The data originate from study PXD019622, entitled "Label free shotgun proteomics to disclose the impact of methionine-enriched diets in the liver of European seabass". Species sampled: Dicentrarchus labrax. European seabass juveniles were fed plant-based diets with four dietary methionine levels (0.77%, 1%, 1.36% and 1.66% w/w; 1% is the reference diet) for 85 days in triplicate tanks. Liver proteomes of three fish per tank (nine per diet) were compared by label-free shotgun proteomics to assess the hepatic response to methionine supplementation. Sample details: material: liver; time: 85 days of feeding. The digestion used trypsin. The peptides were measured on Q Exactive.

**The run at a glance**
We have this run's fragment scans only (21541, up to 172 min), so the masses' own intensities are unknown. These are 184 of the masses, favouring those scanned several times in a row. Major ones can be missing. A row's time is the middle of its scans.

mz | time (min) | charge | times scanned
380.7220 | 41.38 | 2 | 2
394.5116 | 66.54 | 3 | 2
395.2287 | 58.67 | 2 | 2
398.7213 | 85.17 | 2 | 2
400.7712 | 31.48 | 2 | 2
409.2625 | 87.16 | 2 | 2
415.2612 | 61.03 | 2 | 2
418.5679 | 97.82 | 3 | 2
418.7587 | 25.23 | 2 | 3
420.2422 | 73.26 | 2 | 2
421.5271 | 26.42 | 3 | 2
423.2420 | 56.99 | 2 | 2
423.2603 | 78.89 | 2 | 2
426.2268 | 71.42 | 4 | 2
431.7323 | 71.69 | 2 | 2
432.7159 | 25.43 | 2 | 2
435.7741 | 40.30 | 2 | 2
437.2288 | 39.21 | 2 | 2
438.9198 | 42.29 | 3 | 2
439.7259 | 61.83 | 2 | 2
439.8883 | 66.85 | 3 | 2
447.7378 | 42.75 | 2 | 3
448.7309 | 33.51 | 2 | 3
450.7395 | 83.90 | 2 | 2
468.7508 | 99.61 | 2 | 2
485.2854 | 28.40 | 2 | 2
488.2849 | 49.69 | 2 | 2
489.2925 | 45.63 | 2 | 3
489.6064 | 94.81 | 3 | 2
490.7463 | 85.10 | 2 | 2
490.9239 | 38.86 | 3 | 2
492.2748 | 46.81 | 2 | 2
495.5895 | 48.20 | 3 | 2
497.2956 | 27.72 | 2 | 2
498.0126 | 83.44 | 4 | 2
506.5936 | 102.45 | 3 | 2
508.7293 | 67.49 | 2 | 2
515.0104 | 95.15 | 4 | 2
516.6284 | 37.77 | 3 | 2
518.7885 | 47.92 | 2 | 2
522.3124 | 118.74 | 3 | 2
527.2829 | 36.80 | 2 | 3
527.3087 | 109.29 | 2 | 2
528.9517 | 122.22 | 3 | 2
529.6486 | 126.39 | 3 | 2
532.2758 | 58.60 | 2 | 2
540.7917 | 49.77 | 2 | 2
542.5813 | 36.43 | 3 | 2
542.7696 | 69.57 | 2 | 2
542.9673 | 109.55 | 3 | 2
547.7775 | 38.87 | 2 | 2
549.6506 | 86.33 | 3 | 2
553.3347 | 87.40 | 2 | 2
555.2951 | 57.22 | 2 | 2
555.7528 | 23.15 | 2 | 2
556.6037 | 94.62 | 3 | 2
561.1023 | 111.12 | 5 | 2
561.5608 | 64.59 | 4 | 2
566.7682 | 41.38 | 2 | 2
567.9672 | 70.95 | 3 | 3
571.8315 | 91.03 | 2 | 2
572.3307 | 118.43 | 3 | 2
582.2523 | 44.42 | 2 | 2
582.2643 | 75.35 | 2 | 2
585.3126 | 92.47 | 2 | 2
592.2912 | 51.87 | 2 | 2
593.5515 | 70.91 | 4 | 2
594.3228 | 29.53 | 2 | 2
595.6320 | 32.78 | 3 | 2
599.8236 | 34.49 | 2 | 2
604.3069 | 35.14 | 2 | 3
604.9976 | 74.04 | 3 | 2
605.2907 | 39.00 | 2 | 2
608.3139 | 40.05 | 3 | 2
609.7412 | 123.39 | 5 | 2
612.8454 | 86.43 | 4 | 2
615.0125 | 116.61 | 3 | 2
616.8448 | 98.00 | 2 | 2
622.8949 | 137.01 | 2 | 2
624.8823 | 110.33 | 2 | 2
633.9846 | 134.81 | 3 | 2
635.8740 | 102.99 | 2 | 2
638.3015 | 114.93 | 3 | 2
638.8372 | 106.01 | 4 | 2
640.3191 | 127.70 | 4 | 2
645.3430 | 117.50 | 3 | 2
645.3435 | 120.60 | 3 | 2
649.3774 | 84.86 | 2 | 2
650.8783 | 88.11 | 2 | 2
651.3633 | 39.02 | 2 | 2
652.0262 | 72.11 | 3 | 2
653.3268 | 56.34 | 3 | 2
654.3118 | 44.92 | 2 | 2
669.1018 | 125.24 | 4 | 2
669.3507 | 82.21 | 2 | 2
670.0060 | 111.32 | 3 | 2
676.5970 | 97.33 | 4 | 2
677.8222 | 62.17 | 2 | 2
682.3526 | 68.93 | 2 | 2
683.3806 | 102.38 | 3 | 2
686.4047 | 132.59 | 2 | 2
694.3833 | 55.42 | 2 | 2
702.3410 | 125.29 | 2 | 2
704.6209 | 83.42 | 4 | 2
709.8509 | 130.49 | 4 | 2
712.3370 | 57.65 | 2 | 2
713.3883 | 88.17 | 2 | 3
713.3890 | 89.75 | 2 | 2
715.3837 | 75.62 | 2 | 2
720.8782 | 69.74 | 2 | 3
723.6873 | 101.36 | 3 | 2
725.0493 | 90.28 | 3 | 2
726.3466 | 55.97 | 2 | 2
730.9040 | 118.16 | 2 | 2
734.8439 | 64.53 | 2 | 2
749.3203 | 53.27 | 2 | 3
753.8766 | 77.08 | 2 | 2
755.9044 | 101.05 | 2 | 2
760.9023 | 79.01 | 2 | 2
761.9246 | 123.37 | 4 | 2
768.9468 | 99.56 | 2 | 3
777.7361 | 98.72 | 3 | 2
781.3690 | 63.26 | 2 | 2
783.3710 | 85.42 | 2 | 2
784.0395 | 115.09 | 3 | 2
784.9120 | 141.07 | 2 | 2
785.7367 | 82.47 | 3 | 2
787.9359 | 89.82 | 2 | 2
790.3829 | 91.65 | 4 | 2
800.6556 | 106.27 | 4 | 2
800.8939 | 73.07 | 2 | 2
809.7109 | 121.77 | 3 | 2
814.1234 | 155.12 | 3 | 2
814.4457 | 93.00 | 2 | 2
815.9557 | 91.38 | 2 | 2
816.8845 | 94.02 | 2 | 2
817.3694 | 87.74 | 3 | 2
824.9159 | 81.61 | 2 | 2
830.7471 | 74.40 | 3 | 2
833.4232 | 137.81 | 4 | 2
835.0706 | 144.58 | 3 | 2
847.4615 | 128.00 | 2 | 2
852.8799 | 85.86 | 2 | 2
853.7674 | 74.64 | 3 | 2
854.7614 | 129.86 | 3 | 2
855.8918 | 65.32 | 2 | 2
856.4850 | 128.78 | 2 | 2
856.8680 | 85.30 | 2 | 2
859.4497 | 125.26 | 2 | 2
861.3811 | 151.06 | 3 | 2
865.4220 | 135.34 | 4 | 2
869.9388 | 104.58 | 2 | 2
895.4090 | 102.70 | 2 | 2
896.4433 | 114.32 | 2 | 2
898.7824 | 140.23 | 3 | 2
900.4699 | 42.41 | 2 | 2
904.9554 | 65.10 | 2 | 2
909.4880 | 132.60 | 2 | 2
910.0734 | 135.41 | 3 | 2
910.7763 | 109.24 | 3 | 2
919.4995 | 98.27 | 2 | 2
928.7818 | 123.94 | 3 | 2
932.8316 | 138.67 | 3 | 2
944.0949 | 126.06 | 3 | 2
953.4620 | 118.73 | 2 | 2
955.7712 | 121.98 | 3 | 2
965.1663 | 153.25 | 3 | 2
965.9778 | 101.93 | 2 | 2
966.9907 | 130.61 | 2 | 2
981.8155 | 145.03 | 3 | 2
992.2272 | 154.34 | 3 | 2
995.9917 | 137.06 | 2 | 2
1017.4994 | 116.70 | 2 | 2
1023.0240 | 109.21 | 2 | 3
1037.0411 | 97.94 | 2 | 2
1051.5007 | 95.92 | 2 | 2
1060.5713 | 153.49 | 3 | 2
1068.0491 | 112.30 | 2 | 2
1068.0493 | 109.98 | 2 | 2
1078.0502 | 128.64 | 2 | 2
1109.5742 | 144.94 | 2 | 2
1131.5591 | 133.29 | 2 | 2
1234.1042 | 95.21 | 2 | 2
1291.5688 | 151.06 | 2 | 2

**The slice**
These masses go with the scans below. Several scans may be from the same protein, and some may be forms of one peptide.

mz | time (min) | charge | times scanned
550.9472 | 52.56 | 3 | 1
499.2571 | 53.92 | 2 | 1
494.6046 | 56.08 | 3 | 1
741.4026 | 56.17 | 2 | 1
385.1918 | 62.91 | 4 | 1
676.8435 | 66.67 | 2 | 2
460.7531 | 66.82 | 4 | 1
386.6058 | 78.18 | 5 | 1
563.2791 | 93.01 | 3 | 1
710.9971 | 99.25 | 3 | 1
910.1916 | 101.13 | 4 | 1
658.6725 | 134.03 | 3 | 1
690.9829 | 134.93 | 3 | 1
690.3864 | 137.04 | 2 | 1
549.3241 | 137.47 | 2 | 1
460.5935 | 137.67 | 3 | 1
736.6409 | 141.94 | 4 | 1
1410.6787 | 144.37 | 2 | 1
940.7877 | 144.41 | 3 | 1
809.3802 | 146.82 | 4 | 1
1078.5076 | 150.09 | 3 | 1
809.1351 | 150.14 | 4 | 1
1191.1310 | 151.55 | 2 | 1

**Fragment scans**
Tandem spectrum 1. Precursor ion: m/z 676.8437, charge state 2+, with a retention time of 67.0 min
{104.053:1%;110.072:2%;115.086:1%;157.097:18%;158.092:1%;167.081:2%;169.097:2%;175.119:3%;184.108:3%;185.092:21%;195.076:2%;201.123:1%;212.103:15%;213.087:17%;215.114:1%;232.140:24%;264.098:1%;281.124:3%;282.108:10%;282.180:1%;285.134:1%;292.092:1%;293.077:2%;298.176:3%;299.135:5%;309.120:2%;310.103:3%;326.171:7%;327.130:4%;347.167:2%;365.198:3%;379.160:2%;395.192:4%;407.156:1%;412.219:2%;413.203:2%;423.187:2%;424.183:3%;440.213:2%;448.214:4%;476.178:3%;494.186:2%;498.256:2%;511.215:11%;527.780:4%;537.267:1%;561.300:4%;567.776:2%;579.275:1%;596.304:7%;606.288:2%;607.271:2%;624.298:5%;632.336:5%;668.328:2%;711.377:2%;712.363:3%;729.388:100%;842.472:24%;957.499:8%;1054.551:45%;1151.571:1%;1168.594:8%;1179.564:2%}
Candidate: SPNPDIPALTDGR (99%)
Protein: Fatty acid synthase (A0A8C4H7B7)
Explained peaks: y7 729.388, y10 1054.551, y2 232.140, y8 842.472, b2 185.092, a2 157.097, int. PD 213.087, int. PN 212.103, b5 511.215, b3-NH3 282.108, y9 957.499, y11 1168.594, int. PDI 326.171, a6 596.304, y6 632.336, b3 299.135, b6 624.298, int. NPD 327.130, y10++ 527.780, y4 448.214, y5 561.300, y7++ 365.198, y1 175.119, b3-H2O 281.124, int. PN-CO 184.108, y7-NH3 712.363, int. PNPD 424.183, b5-NH3 494.186, b6-NH3 607.271, int. NPDI 440.213, b2-H2O 167.081, y3 347.167, y7-H2O 711.377, int. PALTD 498.256, p-NH3++ 668.328, b4-NH3 379.160, b6-H2O 606.288, int. PA 169.097, y2-NH3 215.114, y11-NH3 1151.571, int. IPA 282.180, int. PNPDI 537.267, y1-NH3 158.092

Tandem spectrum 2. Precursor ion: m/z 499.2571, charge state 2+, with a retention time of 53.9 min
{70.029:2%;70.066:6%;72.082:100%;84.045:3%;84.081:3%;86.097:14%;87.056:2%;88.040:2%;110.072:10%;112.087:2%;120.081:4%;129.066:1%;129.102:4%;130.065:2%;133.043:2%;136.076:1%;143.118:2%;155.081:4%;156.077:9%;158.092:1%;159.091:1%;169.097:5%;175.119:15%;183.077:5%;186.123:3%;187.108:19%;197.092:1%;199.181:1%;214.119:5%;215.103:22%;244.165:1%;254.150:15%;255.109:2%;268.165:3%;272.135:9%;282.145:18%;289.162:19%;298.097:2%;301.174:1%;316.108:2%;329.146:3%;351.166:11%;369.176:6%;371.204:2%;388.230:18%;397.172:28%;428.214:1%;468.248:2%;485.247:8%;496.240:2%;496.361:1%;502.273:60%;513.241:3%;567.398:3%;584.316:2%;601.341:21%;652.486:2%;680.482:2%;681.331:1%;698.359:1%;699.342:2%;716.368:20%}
Candidate: (pyro)-QAVDVNVNR (99%)
Protein: Fatty acid synthase (A0A8C4H7B7)
Explained peaks: V immonium 72.082, y4 502.273, b4 397.172, int. VD 215.103, y5 601.341, y6 716.368, int. VD-CO 187.108, y2 289.162, y3 388.230, b3 282.145, y1 175.119, a3 254.150, y2-NH3 272.135, y4-NH3 485.247, a4 369.176, b2 183.077, int. VN 214.119, a2 155.081, int. DVN 329.146, int. VN-CO 186.123, a1 84.045, a5 468.248, R-NH3 immonium 112.087, y3-NH3 371.204, b5 496.240, y6-NH3 699.342, D immonium 88.040, y5-NH3 584.316, N immonium 87.056, int. VDVN 428.214, y1-NH3 158.092, y5++ 301.174, y6-H2O 698.359

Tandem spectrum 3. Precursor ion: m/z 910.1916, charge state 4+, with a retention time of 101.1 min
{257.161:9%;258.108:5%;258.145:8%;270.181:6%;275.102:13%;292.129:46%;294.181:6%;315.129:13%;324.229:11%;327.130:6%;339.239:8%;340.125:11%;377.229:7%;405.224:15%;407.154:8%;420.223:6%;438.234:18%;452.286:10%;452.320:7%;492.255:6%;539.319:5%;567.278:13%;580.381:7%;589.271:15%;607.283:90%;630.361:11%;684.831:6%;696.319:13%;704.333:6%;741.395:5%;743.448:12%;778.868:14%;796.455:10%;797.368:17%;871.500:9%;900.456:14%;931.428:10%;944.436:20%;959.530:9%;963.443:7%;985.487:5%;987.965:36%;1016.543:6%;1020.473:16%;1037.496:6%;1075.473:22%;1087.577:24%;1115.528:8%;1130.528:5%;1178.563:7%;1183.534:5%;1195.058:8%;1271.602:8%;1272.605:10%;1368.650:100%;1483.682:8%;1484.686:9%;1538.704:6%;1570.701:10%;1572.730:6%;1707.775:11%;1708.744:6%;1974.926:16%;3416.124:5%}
Candidate: YQKPIIQSEYGADAVPGLHSDPPVMFTEEYQK (99%)
Protein: Beta-glucuronidase (LOC127364020, A0A8C4ESW4)
Explained peaks: y11 1368.650, int. PGLHSD 607.283, b2 292.129, y17++ 987.965, b9 1087.577, y8 1075.473, y7 944.436, y3 438.234, y6 797.368, y17 1974.926, int. PGLH 405.224, b17-H2O++ 900.456, b2-NH3 275.102, y5 696.319, y4 567.278, int. GADA 315.129, b6 743.448, int. HSD 340.125, b5 630.361, int. PII 324.229, y14 1707.775, int. PIIQ 452.286, y13 1570.701, y10 isotope 1272.605, y2-H2O 257.161, b7 871.500, y12 isotope 1484.686, y2-NH3 258.145, int. KPI 339.239, y12 1483.682, int. YGAD 407.154, y10 1271.602, int. KPII 452.320, int. PPV 294.181, y11++ 684.831, y18++ 1037.496, b3 420.223, int. PGLHS 492.255, y20++ 1130.528, int. PIIQS 539.319, int. ADA 258.108

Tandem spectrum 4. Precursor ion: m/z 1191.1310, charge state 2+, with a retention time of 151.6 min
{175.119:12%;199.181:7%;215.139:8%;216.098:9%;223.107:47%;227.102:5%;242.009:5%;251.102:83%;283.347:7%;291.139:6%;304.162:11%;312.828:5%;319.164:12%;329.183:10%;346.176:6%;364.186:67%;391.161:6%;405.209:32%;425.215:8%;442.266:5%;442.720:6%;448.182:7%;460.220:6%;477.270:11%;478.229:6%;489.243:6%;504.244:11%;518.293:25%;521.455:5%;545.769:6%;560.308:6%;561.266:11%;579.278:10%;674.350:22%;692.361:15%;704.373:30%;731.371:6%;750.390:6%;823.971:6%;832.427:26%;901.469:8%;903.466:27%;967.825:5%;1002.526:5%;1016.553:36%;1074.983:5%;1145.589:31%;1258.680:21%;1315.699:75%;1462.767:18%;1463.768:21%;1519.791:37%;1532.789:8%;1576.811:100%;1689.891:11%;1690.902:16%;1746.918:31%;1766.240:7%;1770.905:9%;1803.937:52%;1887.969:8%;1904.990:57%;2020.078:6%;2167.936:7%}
Candidate: SYIITGGLGGFGLELAQWLTER (99%)
Protein: Fatty acid synthase (A0A8C4H7B7)
Explained peaks: y14 1576.811, b2 251.102, y11 1315.699, b3 364.186, y18 1904.990, y17 1803.937, a2 223.107, y13 1519.791, y8 1016.553, y3 405.209, y9 1145.589, y16 1746.918, y5 704.373, y7 903.466, y6 832.427, y4 518.293, b7-H2O 674.350, y12 isotope 1463.768, y10 1258.680, y12 1462.767, y15 isotope 1690.902, b7 692.361, y1 175.119, y2 304.162, y15 1689.891, b4 477.270, int. ITGG 329.183, int. TGG 216.098, int. IT 215.139, y18-NH3 1887.969, b10-H2O 901.469, b5-H2O 560.308, b3-H2O 346.176

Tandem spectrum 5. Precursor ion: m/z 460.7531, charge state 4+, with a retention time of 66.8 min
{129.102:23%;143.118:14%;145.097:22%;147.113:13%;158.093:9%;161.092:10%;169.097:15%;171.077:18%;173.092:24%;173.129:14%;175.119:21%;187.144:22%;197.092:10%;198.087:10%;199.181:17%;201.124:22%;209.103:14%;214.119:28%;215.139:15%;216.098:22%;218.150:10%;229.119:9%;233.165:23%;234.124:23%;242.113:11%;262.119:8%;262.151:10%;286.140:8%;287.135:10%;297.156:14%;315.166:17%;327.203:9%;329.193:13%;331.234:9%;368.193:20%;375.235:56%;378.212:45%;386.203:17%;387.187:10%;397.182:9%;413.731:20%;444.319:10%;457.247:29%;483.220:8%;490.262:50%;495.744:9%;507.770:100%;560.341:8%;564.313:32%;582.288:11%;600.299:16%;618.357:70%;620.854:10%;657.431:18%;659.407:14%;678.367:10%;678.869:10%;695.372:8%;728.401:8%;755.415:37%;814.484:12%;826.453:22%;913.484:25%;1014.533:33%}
Candidate: VNTAVDLITSAHKDISR (99%)
Protein: Fatty acid synthase (A0A8C4H7B7)
Explained peaks: y9++ 507.770, y5 618.357, y3 375.235, y4 490.262, y6++ 378.212, y6 755.415, y10++ 564.313, y8++ 457.247, b2 214.119, y8 913.484, int. TA 173.092, int. IS 201.124, int. IT-CO 187.144, int. TA-CO 145.097, int. NT 216.098, y1 175.119, y7++ 413.731, b4-H2O 368.193, b3 315.166, b4 386.203, b6 600.299, int. IT 215.139, int. IS-CO 173.129, b3-H2O 297.156, int. AH 209.103, b6-H2O 582.288, y11++ 620.854, int. NTA 287.135, y12++ isotope 678.869, y2 262.151, y12++ 678.367, b2-NH3 197.092, int. TAVD 387.187, int. NT-H2O 198.087, int. TSAH 397.182, y1-NH3 158.093, int. DL 229.119, b7-H2O 695.372, int. AVD 286.140

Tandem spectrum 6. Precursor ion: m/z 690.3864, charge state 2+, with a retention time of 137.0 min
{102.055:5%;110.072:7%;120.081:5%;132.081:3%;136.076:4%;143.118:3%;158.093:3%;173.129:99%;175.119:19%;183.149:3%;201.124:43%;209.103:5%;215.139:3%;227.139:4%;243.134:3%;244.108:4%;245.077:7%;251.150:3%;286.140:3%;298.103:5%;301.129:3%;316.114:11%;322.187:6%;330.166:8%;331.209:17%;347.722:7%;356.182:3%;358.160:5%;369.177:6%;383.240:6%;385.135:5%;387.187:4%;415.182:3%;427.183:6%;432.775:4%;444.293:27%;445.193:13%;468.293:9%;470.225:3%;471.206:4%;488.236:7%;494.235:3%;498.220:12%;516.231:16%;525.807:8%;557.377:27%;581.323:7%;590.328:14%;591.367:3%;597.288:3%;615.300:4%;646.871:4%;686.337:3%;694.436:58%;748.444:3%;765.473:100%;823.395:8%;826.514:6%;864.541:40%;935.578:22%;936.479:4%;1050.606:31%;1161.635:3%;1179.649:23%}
Candidate: SLEDAVAHILGVR (99%)
Protein: Fatty acid synthase (A0A8C4H7B7)
Explained peaks: y7 765.473, a2 173.129, y6 694.436, b2 201.124, y8 864.541, y10 1050.606, y4 444.293, y5 557.377, y11 1179.649, y9 935.578, y1 175.119, y3 331.209, b5 516.231, y11++ 590.328, b4 445.193, b5-H2O 498.220, int. EDA 316.114, y9++ 468.293, y10++ 525.807, b3 330.166, b8 823.395, H immonium 110.072, y6++ 347.722, a5 488.236, int. ED 245.077, y11-H2O++ 581.323, b4-H2O 427.183, int. AHI 322.187, y7++ 383.240, E immonium 102.055, int. AH 209.103, int. LED 358.160, int. EDA-H2O 298.103, b9 936.479, b6 615.300, y12++ 646.871, y8++ 432.775, y11-H2O 1161.635, b6-H2O 597.288, int. HI 251.150, int. DAV 286.140, y1-NH3 158.093, b7 686.337, int. LE 243.134, int. LE-CO 215.139, int. EDAV 415.182, y7-NH3 748.444

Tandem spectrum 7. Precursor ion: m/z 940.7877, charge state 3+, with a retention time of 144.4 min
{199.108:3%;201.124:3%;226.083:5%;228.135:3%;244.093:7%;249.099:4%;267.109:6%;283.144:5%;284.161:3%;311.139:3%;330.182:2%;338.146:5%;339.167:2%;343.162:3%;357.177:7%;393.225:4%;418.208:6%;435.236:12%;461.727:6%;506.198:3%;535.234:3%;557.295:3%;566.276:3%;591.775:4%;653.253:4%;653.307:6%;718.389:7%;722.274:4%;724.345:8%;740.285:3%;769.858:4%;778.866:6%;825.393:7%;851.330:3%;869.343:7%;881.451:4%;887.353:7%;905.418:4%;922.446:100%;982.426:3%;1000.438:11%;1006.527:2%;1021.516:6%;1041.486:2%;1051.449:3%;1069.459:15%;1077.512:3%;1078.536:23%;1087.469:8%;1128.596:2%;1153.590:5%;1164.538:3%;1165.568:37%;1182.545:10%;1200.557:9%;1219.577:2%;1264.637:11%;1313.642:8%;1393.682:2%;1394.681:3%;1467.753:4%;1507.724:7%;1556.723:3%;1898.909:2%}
Candidate: EHAADESFLSLLNEVSGVPTASMPYR (99%)
Protein: Fatty acid synthase (A0A8C4H7B7)
Explained peaks: y8 922.446, y11 1165.568, y10 1078.536, b10-H2O 1069.459, y3 435.236, b9 1000.438, y12 1264.637, b11-H2O 1182.545, b11 1200.557, b12 1313.642, y6 724.345, b10 1087.469, int. LNE 357.177, y14 1507.724, b8 887.353, int. NE 244.093, b8-H2O 869.343, y7 825.393, b2 267.109, y5 653.307, y8++ 461.727, y3-NH3 418.208, b14++ 778.866, y9 1021.516, b3 338.146, int. NE-H2O 226.083, b14-H2O++ 769.858, b11-H2O++ 591.775, b7-H2O 722.274, b6 653.253, b2-H2O 249.099, y8-NH3 905.418, y4 566.276, b7 740.285, b14 1556.723, int. NEV 343.162, b9-H2O 982.426, int. LN 228.135, int. LS 201.124, b5-H2O 506.198, int. PT 199.108, y13 isotope 1394.681, b10-H2O++ 535.234, y13 1393.682, int. LNE-H2O 339.167, b18 1898.909

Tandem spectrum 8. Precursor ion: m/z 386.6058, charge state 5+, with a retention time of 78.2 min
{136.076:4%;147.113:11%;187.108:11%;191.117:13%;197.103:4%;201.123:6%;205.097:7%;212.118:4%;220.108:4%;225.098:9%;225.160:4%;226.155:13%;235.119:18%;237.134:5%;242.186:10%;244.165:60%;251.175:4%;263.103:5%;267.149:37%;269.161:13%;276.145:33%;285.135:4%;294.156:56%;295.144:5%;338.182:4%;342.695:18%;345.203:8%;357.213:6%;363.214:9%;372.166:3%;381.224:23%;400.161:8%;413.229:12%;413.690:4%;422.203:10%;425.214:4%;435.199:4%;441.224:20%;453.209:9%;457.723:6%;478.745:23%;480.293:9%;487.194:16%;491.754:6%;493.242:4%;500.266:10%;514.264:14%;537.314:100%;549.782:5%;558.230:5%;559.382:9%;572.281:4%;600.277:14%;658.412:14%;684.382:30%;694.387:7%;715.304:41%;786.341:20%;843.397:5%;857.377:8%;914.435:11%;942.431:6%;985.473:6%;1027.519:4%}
Candidate: LKDISHFDAAFFGVHPK (99%)
Protein: Fatty acid synthase (A0A8C4H7B7)
Explained peaks: y5 537.314, y2 244.165, int. GVH 294.156, int. FF-CO 267.149, y6 684.382, y3 381.224, b8++ 478.745, int. FGVH 441.224, y6++ 342.695, int. HP 235.119, int. SHFD 487.194, b9++ 514.264, y5++ 269.161, y2-H2O 226.155, y3++ 191.117, y1 147.113, b2 242.186, y3-H2O 363.214, int. SH 225.098, y4 480.293, int. DISH 453.209, int. HFD 400.161, b6 694.387, int. FG 205.097, int. IS 201.123, b3 357.213, b10++ 549.782, int. FD 263.103, int. FF 295.144, int. VH 237.134, int. ISH 338.182, int. HF 285.135, b9 1027.519, b2-NH3 225.160, int. SH-CO 197.103, int. SHF 372.166

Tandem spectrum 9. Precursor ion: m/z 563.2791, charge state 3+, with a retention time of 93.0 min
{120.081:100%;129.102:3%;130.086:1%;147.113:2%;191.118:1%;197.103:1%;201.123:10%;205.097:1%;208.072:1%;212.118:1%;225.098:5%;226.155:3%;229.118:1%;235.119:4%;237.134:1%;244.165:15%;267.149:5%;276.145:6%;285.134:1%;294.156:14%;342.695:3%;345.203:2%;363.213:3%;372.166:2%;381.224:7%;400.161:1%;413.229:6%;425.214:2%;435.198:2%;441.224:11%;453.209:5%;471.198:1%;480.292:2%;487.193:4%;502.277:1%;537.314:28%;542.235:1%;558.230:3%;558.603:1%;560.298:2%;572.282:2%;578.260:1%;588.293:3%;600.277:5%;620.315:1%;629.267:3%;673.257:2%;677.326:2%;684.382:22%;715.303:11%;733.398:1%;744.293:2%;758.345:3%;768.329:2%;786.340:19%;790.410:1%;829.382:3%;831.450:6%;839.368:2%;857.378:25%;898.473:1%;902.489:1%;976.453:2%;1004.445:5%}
Against scan 8, the neutral mass is about 241.18 Da lighter. The peaks in common include that scan's y1, y2, y3, y3++, y4, y5, y6 and y6++. Shifted by that mass: that scan's b6 to 453.209 (b4 here), b9 to 786.340 (b7 here).
Candidate: DISHFDAAFFGVHPK (99%)
Protein: Fatty acid synthase (A0A8C4H7B7)
Explained peaks: F immonium 120.081, y5 537.314, b8 857.378, y6 684.382, b7 786.340, y2 244.165, int. GVH 294.156, int. FGVH 441.224, b6 715.303, a2 201.123, y3 381.224, y7 831.450, b5 600.277, b9 1004.445, b4 453.209, int. SH 225.098, int. SHFD 487.193, int. HP 235.119, a8 829.382, y2-H2O 226.155, y1-H2O 129.102, y3-H2O 363.213, a7 758.345, y6++ 342.695, b8-H2O 839.368, b4-H2O 435.198, a5 572.282, y4 480.292, a9 976.453, a4 425.214, y1 147.113, b7-H2O 768.329, int. SHF 372.166, int. VH 237.134, int. HFD 400.161, int. HF 285.134, y3++ 191.118, b2 229.118, int. FG 205.097, int. SH-CO 197.103, int. HFDA 471.198, y8 902.489, y1-NH3 130.086

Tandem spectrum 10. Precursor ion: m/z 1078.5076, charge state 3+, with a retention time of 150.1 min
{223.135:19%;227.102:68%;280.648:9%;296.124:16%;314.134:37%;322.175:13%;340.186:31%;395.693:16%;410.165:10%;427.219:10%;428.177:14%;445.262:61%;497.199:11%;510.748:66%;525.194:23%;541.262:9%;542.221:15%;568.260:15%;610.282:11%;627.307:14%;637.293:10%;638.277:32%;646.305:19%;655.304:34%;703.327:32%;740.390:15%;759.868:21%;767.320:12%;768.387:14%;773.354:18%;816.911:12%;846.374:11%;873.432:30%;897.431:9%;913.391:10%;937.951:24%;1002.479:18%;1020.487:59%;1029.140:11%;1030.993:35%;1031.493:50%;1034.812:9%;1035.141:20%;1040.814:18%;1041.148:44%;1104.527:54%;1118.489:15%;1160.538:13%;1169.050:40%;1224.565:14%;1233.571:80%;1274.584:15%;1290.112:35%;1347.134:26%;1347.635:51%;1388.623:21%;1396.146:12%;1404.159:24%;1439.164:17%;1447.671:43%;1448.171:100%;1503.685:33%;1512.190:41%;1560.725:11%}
Candidate: LPESNNLEEFWENLLNGVDMVTEDNRR (99%)
Protein: Fatty acid synthase (A0A8C4H7B7)
Explained peaks: y24++ isotope 1448.171, y20++ 1233.571, int. PE 227.102, y8++ 510.748, y3 445.262, y8 1020.487, y18++ 1104.527, y22++ isotope 1347.635, y17++ isotope 1031.493, y26+++ isotope 1041.148, y24++ 1447.671, y25++ 1512.190, y19++ 1169.050, int. PES 314.134, y17++ 1030.993, y21++ 1290.112, b6 655.304, y25-NH3++ 1503.685, y12++ 703.327, b6-NH3 638.277, b3 340.186, y15++ 873.432, y22++ 1347.134, y16++ 937.951, y23++ 1404.159, y13++ 759.868, y12-NH3 1388.623, y11++ 646.305, y3++ 223.135, y8-H2O 1002.479, y6-NH3 773.354, y26+++ 1040.814, y24-NH3++ 1439.164, y6++ 395.693, int. PES-H2O 296.124, y9-NH3 1118.489, int. PESNN 542.221, y9++ 568.260, a7 740.390, y11-NH3 1274.584, int. PESN 428.177, y20-H2O++ 1224.565, b7 768.387, a6 627.307, y19-NH3++ 1160.538, b3-H2O 322.175, y26++ 1560.725, b6-H2O 637.293, b4 427.219, b8 897.431, y4++ 280.648, b5 541.262

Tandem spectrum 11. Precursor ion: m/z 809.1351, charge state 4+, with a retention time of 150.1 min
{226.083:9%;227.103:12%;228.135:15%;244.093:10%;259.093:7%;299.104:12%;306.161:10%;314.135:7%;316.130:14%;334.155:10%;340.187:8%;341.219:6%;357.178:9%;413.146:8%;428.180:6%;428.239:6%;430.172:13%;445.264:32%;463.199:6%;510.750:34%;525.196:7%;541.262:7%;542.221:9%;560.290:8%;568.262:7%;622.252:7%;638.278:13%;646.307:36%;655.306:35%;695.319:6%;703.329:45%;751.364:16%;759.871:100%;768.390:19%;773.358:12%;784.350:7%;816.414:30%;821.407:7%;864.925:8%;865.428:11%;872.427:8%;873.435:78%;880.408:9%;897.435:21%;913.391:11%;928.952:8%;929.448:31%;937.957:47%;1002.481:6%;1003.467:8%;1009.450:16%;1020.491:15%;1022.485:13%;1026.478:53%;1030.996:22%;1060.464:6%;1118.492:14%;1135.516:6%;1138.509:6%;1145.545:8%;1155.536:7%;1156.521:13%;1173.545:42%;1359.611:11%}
The same neutral mass as scan 10, at another charge and at about the same time. Shared peaks include scan 10's y8++, y9++, y11++, y12++, y13++, y15++, y16++ and y17++.
Candidate: LPESNNLEEFWENLLNGVDMVTEDNRR (95%)
Protein: Fatty acid synthase (A0A8C4H7B7)
Explained peaks: y13++ 759.871, y15++ 873.435, b9 1026.478, y16++ 937.957, y12++ 703.329, b10 1173.545, y11++ 646.307, b6 655.306, y8++ 510.750, y3 445.264, y16-NH3++ 929.448, y14++ 816.414, y17++ 1030.996, b8 897.435, b7 768.390, b9-NH3 1009.450, b7-NH3 751.364, int. NL 228.135, y8 1020.491, int. WE 316.130, y9-NH3 1118.492, int. WEN 430.172, y17-NH3++ 1022.485, b6-NH3 638.278, b10-NH3 1156.521, int. PE 227.103, y6-NH3 773.358, y15-NH3++ isotope 865.428, b11 1359.611, int. FW-CO 306.161, int. FW 334.155, int. EN 244.093, int. NLE 357.178, int. EN-H2O 226.083, int. PESNN 542.221, b8-NH3 880.408, y7-NH3 872.427, y16-H2O++ 928.952, a10 1145.545, b3 340.187, y8-NH3 1003.467, y15-NH3++ 864.925, y4 560.290, int. EE 259.093, y9++ 568.262, b10-H2O 1155.536, int. PES 314.135, b5 541.262, y9 1135.516, y8-H2O 1002.481, int. EFW 463.199, int. NLL 341.219, int. PESN 428.180, y3-NH3 428.239

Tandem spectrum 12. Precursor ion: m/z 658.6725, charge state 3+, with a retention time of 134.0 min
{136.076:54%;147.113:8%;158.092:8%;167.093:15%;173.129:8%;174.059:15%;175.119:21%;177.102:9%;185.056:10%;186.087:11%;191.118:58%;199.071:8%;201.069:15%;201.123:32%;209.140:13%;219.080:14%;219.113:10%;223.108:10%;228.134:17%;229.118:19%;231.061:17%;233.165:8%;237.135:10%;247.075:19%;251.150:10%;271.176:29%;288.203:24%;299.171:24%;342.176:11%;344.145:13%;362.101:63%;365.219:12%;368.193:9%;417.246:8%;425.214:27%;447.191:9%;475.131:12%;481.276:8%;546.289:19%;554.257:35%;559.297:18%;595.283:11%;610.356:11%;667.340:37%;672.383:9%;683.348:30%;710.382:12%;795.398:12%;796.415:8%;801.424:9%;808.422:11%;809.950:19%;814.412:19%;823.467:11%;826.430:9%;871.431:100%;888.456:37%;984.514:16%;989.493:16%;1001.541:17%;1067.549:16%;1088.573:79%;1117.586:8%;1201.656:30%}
Candidate: unknown

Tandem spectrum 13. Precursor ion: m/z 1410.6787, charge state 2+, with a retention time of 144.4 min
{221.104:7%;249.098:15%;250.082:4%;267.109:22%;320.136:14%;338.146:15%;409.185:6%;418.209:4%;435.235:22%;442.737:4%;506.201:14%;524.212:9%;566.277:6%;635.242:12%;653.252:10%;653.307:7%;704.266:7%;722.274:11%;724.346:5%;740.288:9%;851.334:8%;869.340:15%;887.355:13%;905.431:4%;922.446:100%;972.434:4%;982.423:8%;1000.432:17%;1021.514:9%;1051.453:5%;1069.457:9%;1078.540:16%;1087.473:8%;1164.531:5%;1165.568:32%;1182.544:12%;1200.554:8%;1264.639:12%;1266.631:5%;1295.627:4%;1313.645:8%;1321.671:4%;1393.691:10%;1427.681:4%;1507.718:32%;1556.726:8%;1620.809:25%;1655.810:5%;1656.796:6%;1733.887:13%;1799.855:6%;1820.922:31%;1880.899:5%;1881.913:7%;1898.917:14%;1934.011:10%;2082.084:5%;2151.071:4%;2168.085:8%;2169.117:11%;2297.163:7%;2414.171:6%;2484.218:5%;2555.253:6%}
Same neutral mass as scan 7, at another charge and at about the same time. Recurring here: that scan's y6, y8, y9, y10, y11, y12, y13 and y14.
Candidate: EHAADESFLSLLNEVSGVPTASMPYR (99%)
Protein: Fatty acid synthase (A0A8C4H7B7)
Explained peaks: y8 922.446, y14 1507.718, y11 1165.568, y17 1820.922, y15 1620.809, b2 267.109, y3 435.235, b9 1000.432, y10 1078.540, b8-H2O 869.340, b3 338.146, b2-H2O 249.098, b18 1898.917, b5-H2O 506.201, b3-H2O 320.136, b8 887.355, y16 1733.887, b6-H2O 635.242, b11-H2O 1182.544, y12 1264.639, b7-H2O 722.274, b6 653.252, y18 1934.011, y13 1393.691, b5 524.212, b7 740.288, b10-H2O 1069.457, y9 1021.514, b14 1556.726, b10 1087.473, b9-H2O 982.423, b12 1313.645, b11 1200.554, y5 653.307, b18-H2O isotope 1881.913, y21 2297.163, y4 566.277, b17 1799.855, b4 409.185, b18-H2O 1880.899, y6 724.346, b15 1655.810, y8-NH3 905.431, y20-NH3 2151.071, y3-NH3 418.209, b13 1427.681, b12-H2O 1295.627

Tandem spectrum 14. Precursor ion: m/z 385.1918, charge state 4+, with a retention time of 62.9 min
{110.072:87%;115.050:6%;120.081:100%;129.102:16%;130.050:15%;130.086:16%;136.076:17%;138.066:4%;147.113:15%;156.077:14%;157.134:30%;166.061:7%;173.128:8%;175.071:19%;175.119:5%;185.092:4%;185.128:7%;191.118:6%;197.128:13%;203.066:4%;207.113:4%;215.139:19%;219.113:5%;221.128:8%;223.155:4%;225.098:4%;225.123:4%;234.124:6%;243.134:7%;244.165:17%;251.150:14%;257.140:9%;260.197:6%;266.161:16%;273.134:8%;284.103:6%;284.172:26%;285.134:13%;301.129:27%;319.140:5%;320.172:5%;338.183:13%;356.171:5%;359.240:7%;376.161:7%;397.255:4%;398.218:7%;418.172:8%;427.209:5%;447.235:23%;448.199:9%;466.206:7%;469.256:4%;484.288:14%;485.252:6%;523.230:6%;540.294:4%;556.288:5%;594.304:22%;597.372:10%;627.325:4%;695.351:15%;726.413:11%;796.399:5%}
Candidate: DSLHFAATTFYHK (99%)
Protein: Fatty acid synthase (A0A8C4H7B7)
Explained peaks: F immonium 120.081, H immonium 110.072, int. YH 301.129, y2 284.172, y3 447.235, y4 594.304, a2 175.071, Y immonium 136.076, y2-H2O 266.161, y1-NH3 130.086, y1-H2O 129.102, y1 147.113, y5 695.351, int. LH 251.150, int. HF 285.134, int. SLH 338.183, int. FYH 448.199, int. HF-CO 257.140, int. YH-CO 273.134, int. LHF 398.218, int. FA-CO 191.118, int. SLHF 485.252, int. SLH-H2O 320.172, int. FA 219.113, int. HFAA 427.209, y6 796.399, int. HFA 356.171, b2 203.066, int. LHFA 469.256, int. LH-CO 223.155

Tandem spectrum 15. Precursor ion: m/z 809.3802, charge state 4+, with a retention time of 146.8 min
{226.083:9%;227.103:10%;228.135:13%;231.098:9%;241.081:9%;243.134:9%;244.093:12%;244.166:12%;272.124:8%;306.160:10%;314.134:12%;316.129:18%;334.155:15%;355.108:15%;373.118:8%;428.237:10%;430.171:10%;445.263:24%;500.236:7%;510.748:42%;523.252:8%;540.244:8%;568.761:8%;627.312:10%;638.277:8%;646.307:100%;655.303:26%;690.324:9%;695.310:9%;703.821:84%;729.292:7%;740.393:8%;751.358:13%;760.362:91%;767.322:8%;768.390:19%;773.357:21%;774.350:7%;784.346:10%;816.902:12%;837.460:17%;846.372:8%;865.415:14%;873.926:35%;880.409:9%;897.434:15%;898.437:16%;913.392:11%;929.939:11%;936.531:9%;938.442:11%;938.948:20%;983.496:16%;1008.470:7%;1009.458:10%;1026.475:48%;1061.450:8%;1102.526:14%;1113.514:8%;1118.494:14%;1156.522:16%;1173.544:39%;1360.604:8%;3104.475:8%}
Relative to scan 11, the neutral mass is about 0.98 Da heavier. Recurring here: scan 11's b6, b7, b8, b9, b10, y3, y8++ and y11++. Shifted by that mass, divided by the ion's charge: that scan's y12++ to 703.821, y13++ to 760.362, y14++ to 816.902, y15++ to 873.926, y16++ to 938.442.
Candidate: LPESNNLEEFWENLLN(deam)GVDMVTEDNRR (95%)
Protein: Fatty acid synthase (A0A8C4H7B7)
Explained peaks: y11++ 646.307, y13++ 760.362, y12++ 703.821, b9 1026.475, y8++ 510.748, b10 1173.544, y15++ 873.926, b6 655.303, y3 445.263, y6-NH3 773.357, y16++ isotope 938.948, b7 768.390, int. WE 316.129, b10-NH3 1156.522, b8 isotope 898.437, int. FW 334.155, b8 897.434, y15-NH3++ 865.415, y9-NH3 1118.494, b7-NH3 751.358, int. NL 228.135, int. PES 314.134, y14++ 816.902, int. EN 244.093, y16-NH3++ 929.939, y16++ 938.442, y3-NH3 428.237, a6 627.312, int. PE 227.103, int. WEN 430.171, int. FW-CO 306.160, y12-NH3++ 695.310, int. LE 243.134, b8-NH3 880.409, int. EN-H2O 226.083, int. TE 231.098, b5-H2O 523.252, a7 740.393, b6-NH3 638.277, int. N(deam)GV 272.124, b9-H2O 1008.470

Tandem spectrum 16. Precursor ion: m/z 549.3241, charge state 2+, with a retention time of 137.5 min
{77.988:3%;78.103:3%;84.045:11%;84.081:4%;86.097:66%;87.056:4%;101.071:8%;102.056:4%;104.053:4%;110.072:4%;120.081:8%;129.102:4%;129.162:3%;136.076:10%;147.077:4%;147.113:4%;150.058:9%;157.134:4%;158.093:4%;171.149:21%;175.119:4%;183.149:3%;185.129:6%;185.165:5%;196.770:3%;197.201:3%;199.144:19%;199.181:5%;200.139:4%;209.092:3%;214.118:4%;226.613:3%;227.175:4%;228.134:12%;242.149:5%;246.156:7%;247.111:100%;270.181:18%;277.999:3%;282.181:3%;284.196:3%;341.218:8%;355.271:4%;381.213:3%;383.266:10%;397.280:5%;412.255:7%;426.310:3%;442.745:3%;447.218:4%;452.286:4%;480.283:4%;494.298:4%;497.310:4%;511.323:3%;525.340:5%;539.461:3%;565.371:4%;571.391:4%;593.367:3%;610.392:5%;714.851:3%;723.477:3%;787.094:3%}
Candidate: VVALLNIQPM (98%)
Protein: Fatty acid synthase (A0A8C4H7B7)
Explained peaks: y2 247.111, L/I immonium 86.097, a2 171.149, b2 199.144, b3 270.181, int. LN 228.134, Q-NH3 immonium 84.045, b4 383.266, y1 150.058, int. LLN 341.218, Q immonium 101.071, int. ALLN 412.255, int. AL 185.129, int. LL-CO 199.181, b6 610.392, int. VALL 397.280, int. IQ 242.149, M immonium 104.053, N immonium 87.056, int. AL-CO 157.134, a4 355.271, int. LN-CO 200.139, int. LL 227.175, b6-NH3 593.367, b7 723.477, int. VAL 284.196

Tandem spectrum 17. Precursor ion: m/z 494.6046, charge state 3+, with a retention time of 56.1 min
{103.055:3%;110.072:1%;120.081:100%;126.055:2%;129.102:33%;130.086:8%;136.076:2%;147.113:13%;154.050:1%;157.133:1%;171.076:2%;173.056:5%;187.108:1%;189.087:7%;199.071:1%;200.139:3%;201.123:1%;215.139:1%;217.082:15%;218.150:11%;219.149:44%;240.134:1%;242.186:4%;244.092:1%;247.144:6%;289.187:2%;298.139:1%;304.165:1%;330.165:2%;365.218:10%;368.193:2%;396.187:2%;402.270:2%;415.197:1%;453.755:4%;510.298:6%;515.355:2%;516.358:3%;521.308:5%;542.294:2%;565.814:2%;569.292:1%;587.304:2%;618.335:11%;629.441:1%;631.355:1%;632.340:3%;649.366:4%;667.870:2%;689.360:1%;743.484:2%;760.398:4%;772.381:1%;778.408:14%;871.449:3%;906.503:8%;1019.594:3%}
Candidate: FVSELKEQGVFAK (99%)
Protein: Fatty acid synthase (A0A8C4H7B7)
Explained peaks: F immonium 120.081, a2 219.149, y1-H2O 129.102, int. SE 217.082, y7 778.408, y1 147.113, y2 218.150, y11++ 618.335, y3 365.218, y8 906.503, y1-NH3 130.086, int. SE-CO 189.087, b2 247.144, y9++ 510.298, y5 521.308, int. LK 242.186, y6 649.366, y7-H2O 760.398, y8++ 453.755, y2-H2O 200.139, y9 1019.594, y6-NH3 632.340, int. SEL 330.165, y12++ 667.870, y10-H2O++ 565.814, y2-NH3 201.123, int. VS 187.108, int. SE-H2O 199.071, int. GVF 304.165
Further peaks fit a co-eluting peptide: DGANIIIAAK, 2+, precursor 493.29. Ions: b2 173.056, b3 244.092, y3 289.187, y4 402.270, y5 515.355

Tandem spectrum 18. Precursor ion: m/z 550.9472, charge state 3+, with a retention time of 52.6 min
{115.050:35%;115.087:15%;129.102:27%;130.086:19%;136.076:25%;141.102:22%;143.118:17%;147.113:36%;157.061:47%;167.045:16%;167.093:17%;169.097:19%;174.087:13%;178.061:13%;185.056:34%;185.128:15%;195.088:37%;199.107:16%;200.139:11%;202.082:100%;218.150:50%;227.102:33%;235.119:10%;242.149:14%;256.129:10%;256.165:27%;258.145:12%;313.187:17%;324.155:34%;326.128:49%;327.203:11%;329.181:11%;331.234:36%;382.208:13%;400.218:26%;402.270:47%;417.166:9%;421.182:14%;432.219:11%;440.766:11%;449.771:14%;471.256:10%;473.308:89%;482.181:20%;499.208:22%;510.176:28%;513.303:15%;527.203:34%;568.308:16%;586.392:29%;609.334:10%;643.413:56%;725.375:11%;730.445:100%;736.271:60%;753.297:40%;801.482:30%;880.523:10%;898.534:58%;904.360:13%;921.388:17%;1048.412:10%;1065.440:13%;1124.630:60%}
Candidate: SNMGHPEPASGLAALAK (99%)
Protein: Fatty acid synthase (A0A8C4H7B7)
Explained peaks: b2 202.082, y8 730.445, y5 473.308, b7-NH3 736.271, y12 1124.630, y10 898.534, y7 643.413, y2 218.150, int. MGH 326.128, y4 402.270, b7 753.297, int. GH 195.088, y1 147.113, y3 331.234, b5 527.203, b2-NH3 185.056, int. PEP 324.155, int. PE 227.102, y9 801.482, y6 586.392, b5-NH3 510.176, int. LAA 256.165, y1-H2O 129.102, a5 499.208, int. PA-CO 141.102, int. PA 169.097, y1-NH3 130.086, int. GLAA 313.187, int. GH-CO 167.093, b9 921.388, int. PE-CO 199.107, int. LA 185.128, int. GLA 242.149, int. GHPE 421.182, y10++ 449.771, a2 174.087, b9-NH3 904.360, b11 1065.440, int. SGL 258.145, int. AALA 327.203, int. ASGL 329.181, y15++ 725.375, y10-H2O++ 440.766, y2-H2O 200.139, y10-H2O 880.523, int. HP 235.119, int. PAS 256.129, b11-NH3 1048.412, b8-NH3++ 417.166

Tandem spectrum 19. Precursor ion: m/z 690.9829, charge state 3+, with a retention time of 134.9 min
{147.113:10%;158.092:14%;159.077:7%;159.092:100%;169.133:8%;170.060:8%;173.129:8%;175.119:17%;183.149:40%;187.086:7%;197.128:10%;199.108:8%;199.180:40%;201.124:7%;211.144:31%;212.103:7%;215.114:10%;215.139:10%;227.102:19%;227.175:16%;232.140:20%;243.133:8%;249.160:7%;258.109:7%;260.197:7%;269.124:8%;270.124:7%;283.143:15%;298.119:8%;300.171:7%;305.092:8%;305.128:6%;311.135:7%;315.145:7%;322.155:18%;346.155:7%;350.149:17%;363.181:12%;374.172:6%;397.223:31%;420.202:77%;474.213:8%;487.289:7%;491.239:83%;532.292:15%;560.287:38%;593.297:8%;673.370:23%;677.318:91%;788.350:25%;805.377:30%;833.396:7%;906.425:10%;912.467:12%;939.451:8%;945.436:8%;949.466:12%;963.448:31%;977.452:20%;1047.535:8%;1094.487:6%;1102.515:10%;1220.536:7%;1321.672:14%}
Candidate: PLWYIC(cam)SGMGTQWAGMGR (99%)
Protein: Fatty acid synthase (A0A8C4H7B7)
Explained peaks: W immonium 159.092, y6 677.318, y5 491.239, y4 420.202, a2 183.149, b4 560.287, y9 963.448, b3 397.223, b2 211.144, y7 805.377, y7-NH3 788.350, b5 673.370, b8 977.452, y2 232.140, int. WY-CO 322.155, y1 175.119, int. WY 350.149, a4 532.292, y1-NH3 158.092, y3 363.181, a8 949.466, y8 906.425, y2-NH3 215.114, y5-NH3 474.213, int. C(cam)SG 305.092, y9-H2O 945.436, b6 833.396, y3-NH3 346.155, int. GT 159.077, int. LW 300.171, y12-H2O 1220.536, int. QW 315.145, y10 1094.487

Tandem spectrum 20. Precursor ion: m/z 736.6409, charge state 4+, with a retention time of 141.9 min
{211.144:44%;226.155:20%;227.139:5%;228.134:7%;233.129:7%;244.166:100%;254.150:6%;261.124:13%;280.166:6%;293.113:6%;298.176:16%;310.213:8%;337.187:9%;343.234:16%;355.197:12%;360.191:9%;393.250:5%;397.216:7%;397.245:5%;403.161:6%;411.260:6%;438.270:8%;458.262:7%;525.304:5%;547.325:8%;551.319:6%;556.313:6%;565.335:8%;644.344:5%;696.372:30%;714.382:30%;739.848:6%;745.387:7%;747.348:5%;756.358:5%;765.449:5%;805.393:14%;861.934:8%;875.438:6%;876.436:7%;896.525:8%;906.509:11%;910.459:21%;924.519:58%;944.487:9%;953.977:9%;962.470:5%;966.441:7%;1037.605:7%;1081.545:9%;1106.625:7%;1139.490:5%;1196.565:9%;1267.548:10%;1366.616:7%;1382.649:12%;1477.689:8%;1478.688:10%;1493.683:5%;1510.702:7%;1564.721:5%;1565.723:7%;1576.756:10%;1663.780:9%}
Candidate: YPVPVGTPLISPLVQWDHAQTWDVPK (99%)
Protein: Fatty acid synthase (A0A8C4H7B7)
Explained peaks: y2 244.166, b9 924.519, int. PL 211.144, b7 714.382, b7-H2O 696.372, y15++ 910.459, y2-H2O 226.155, y3 343.234, int. ISP 298.176, y13++ 805.393, b2 261.124, int. PVGT 355.197, y11 1382.649, b9-H2O 906.509, y9 1081.545, y16++ 953.977, y10 1196.565, y8 944.487, b3 360.191, a9 896.525, int. PVGTPL 565.335, int. PLVQ 438.270, y14++ 861.934, int. PLV 310.213, b11-H2O 1106.625, a2 233.129, b10 1037.605, y4 458.262, int. VQ 228.134, y6 745.387, y12 1510.702, int. PVG 254.150, int. PLIS 411.260, int. TWD 403.161, b5 556.313, int. PVPVGT 551.319, int. ISP-H2O 280.166, y5 644.344, y2-NH3 227.139, int. SPLV 397.245, y12-NH3 1493.683, y12-NH3++ 747.348, int. PVPV 393.250

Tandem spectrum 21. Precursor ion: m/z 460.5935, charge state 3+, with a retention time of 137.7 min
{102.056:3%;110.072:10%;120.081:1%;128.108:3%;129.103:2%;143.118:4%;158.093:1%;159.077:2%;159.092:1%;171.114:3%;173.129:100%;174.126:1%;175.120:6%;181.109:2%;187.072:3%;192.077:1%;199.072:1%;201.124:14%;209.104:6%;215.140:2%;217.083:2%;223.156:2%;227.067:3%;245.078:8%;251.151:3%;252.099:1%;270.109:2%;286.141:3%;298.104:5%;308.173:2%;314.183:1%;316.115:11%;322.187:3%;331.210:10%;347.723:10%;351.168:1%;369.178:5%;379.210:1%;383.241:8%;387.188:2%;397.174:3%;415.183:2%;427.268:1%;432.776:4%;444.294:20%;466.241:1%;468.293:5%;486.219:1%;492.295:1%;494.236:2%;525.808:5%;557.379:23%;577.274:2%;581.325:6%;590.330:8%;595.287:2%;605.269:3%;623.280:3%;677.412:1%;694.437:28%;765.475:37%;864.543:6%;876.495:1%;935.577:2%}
The same neutral mass as scan 6, at another charge. The peaks in common include scan 6's y7, y7++, y8, y8++, y9, y9++, y10++ and y11++.
Candidate: SLEDAVAHILGVR (99%)
Protein: Fatty acid synthase (A0A8C4H7B7)
Explained peaks: a2 173.129, y7 765.475, y6 694.437, y5 557.379, y4 444.294, b2 201.124, int. EDA 316.115, y3 331.210, y6++ 347.723, H immonium 110.072, y11++ 590.330, y7++ 383.241, int. ED 245.078, int. AH 209.104, y8 864.543, y11-H2O++ 581.325, y1 175.120, y10++ 525.808, int. EDA-H2O 298.104, y9++ 468.293, int. AV-CO 143.118, y8++ 432.776, int. AHI 322.187, int. DA 187.072, int. HI 251.151, int. ED-H2O 227.067, int. DAV 286.141, int. AV 171.114, E immonium 102.056, int. EDAV 415.183, y9 935.577, int. HI-CO 223.156, int. DA-CO 159.077, int. AH-CO 181.109, int. VAH 308.173, int. ED-CO 217.083, y3-NH3 314.183, y1-NH3 158.093, y6-NH3 677.412, y4-NH3 427.268, int. AVAH 379.210

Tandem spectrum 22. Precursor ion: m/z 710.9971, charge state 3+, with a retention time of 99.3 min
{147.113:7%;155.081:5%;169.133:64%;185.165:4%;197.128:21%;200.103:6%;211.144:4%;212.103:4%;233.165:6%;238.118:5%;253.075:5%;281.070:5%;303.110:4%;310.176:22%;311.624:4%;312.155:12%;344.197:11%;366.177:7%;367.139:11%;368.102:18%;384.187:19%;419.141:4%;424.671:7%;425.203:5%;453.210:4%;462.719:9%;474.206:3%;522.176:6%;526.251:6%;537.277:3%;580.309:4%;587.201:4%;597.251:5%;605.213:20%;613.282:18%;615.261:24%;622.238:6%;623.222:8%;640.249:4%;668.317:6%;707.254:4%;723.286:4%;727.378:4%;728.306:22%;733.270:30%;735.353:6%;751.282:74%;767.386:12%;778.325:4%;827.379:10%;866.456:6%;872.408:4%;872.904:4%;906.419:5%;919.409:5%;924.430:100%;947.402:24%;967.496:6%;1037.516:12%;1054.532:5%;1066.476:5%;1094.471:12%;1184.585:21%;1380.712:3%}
Candidate: C(pyrocam)HSPGTQPVFLPVDSTDYK (75%)
Protein: Fatty acid synthase (A0A8C4H7B7), if the peptide is right
Explained peaks: y8 924.430, b7 751.282, int. PV-CO 169.133, b7-H2O 733.270, b9 947.402, int. PVDSTD 615.261, y6 728.306, y2 310.176, int. PV 197.128, y10 1184.585, b6-H2O 605.213, int. PGTQ 384.187, b3 368.102, y5 613.282, b10 1094.471, int. PVD 312.155, y9 1037.516, b7-H2O++ 367.139, int. PVF 344.197, y7 827.379, y8++ 462.719, b6 623.222, b8++ 424.671, y1 147.113, b5 522.176, y4 526.251, b2 281.070, y3 425.203, y8-H2O 906.419, a10 1066.476, a9 919.409, a2 253.075, int. PG 155.081, int. DSTD 419.141, a7 723.286, int. PGTQPV 580.309, int. LP 211.144, b6-H2O++ 303.110, b9++ 474.206, y12 1380.712

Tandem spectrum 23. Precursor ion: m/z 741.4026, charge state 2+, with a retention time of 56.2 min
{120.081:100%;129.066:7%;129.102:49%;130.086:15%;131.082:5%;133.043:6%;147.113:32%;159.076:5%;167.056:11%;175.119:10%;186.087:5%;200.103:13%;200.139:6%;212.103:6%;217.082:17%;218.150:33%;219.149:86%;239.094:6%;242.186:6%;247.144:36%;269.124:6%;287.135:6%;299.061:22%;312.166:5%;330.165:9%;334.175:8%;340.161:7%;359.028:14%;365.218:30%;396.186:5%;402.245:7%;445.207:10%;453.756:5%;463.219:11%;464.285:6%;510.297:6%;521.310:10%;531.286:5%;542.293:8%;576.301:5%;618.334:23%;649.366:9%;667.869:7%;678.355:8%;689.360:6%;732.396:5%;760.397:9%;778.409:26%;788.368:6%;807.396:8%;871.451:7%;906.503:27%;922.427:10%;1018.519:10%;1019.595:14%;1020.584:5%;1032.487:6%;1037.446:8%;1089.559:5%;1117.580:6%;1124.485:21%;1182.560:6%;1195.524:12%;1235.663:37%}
The same neutral mass as scan 17, in a different charge state and at about the same time. The peaks in common include that scan's y6, y7, y8, y8++, y9, y9++, y11++ and y12++.
Candidate: FVSELKEQGVFAK (99%)
Protein: Fatty acid synthase (A0A8C4H7B7)
Explained peaks: F immonium 120.081, a2 219.149, y1-H2O 129.102, y11 1235.663, b2 247.144, y2 218.150, y1 147.113, y3 365.218, y8 906.503, y7 778.409, y11++ 618.334, int. SE 217.082, y1-NH3 130.086, y9 1019.595, b4 463.219, b9 1018.519, b4-H2O 445.207, y5 521.310, y6 649.366, int. SEL 330.165, y7-H2O 760.397, b3 334.175, y12++ 667.869, y9++ 510.297, b10 1117.580, y2-H2O 200.139, int. LK 242.186, y4 464.285, int. QG 186.087, y8++ 453.756, p-H2O++ 732.396, b5 576.301

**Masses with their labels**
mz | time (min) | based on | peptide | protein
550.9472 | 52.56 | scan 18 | SNMGHPEPASGLAALAK | Fatty acid synthase (A0A8C4H7B7)
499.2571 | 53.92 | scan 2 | (pyro)-QAVDVNVNR | Fatty acid synthase (A0A8C4H7B7)
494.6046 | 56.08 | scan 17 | FVSELKEQGVFAK | Fatty acid synthase (A0A8C4H7B7)
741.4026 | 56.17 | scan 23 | FVSELKEQGVFAK | Fatty acid synthase (A0A8C4H7B7)
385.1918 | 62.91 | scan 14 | DSLHFAATTFYHK | Fatty acid synthase (A0A8C4H7B7)
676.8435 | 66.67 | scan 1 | SPNPDIPALTDGR | Fatty acid synthase (A0A8C4H7B7)
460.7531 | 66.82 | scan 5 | VNTAVDLITSAHKDISR | Fatty acid synthase (A0A8C4H7B7)
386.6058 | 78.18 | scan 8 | LKDISHFDAAFFGVHPK | Fatty acid synthase (A0A8C4H7B7)
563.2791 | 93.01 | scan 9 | DISHFDAAFFGVHPK | Fatty acid synthase (A0A8C4H7B7)
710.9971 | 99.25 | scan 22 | C(pyrocam)HSPGTQPVFLPVDSTDYK (uncertain) | Fatty acid synthase (A0A8C4H7B7), if the peptide is right
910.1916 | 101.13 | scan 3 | YQKPIIQSEYGADAVPGLHSDPPVMFTEEYQK | Beta-glucuronidase (A0A8C4ESW4)
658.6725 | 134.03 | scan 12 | unlabelled | -
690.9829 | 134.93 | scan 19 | PLWYIC(cam)SGMGTQWAGMGR | Fatty acid synthase (A0A8C4H7B7)
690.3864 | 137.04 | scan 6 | SLEDAVAHILGVR | Fatty acid synthase (A0A8C4H7B7)
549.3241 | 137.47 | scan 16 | VVALLNIQPM | Fatty acid synthase (A0A8C4H7B7)
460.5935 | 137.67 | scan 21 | SLEDAVAHILGVR | Fatty acid synthase (A0A8C4H7B7)
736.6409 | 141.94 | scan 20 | YPVPVGTPLISPLVQWDHAQTWDVPK | Fatty acid synthase (A0A8C4H7B7)
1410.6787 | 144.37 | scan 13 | EHAADESFLSLLNEVSGVPTASMPYR | Fatty acid synthase (A0A8C4H7B7)
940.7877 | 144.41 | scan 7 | EHAADESFLSLLNEVSGVPTASMPYR | Fatty acid synthase (A0A8C4H7B7)
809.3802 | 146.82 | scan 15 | LPESNNLEEFWENLLN(deam)GVDMVTEDNRR | Fatty acid synthase (A0A8C4H7B7)
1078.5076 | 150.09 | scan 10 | LPESNNLEEFWENLLNGVDMVTEDNRR | Fatty acid synthase (A0A8C4H7B7)
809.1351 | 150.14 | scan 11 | LPESNNLEEFWENLLNGVDMVTEDNRR | Fatty acid synthase (A0A8C4H7B7)
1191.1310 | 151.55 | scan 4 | SYIITGGLGGFGLELAQWLTER | Fatty acid synthase (A0A8C4H7B7)

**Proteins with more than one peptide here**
- Scans 1, 2, 4, 5, 6, 7, 8, 9, 10, 11, 13, 14, 15, 16, 17, 18, 19, 20, 21 and 23: 15 peptides of Fatty acid synthase (A0A8C4H7B7). These scans cover residues 13-39, 54-70, 363-379, 397-409, 479-504, 527-544, 697-709, 857-882, 1114-1122, 1285-1294, 1917-1938, 2157-2169 and 2425-2454 of its 2539 residues. Scan 22 may belong here too.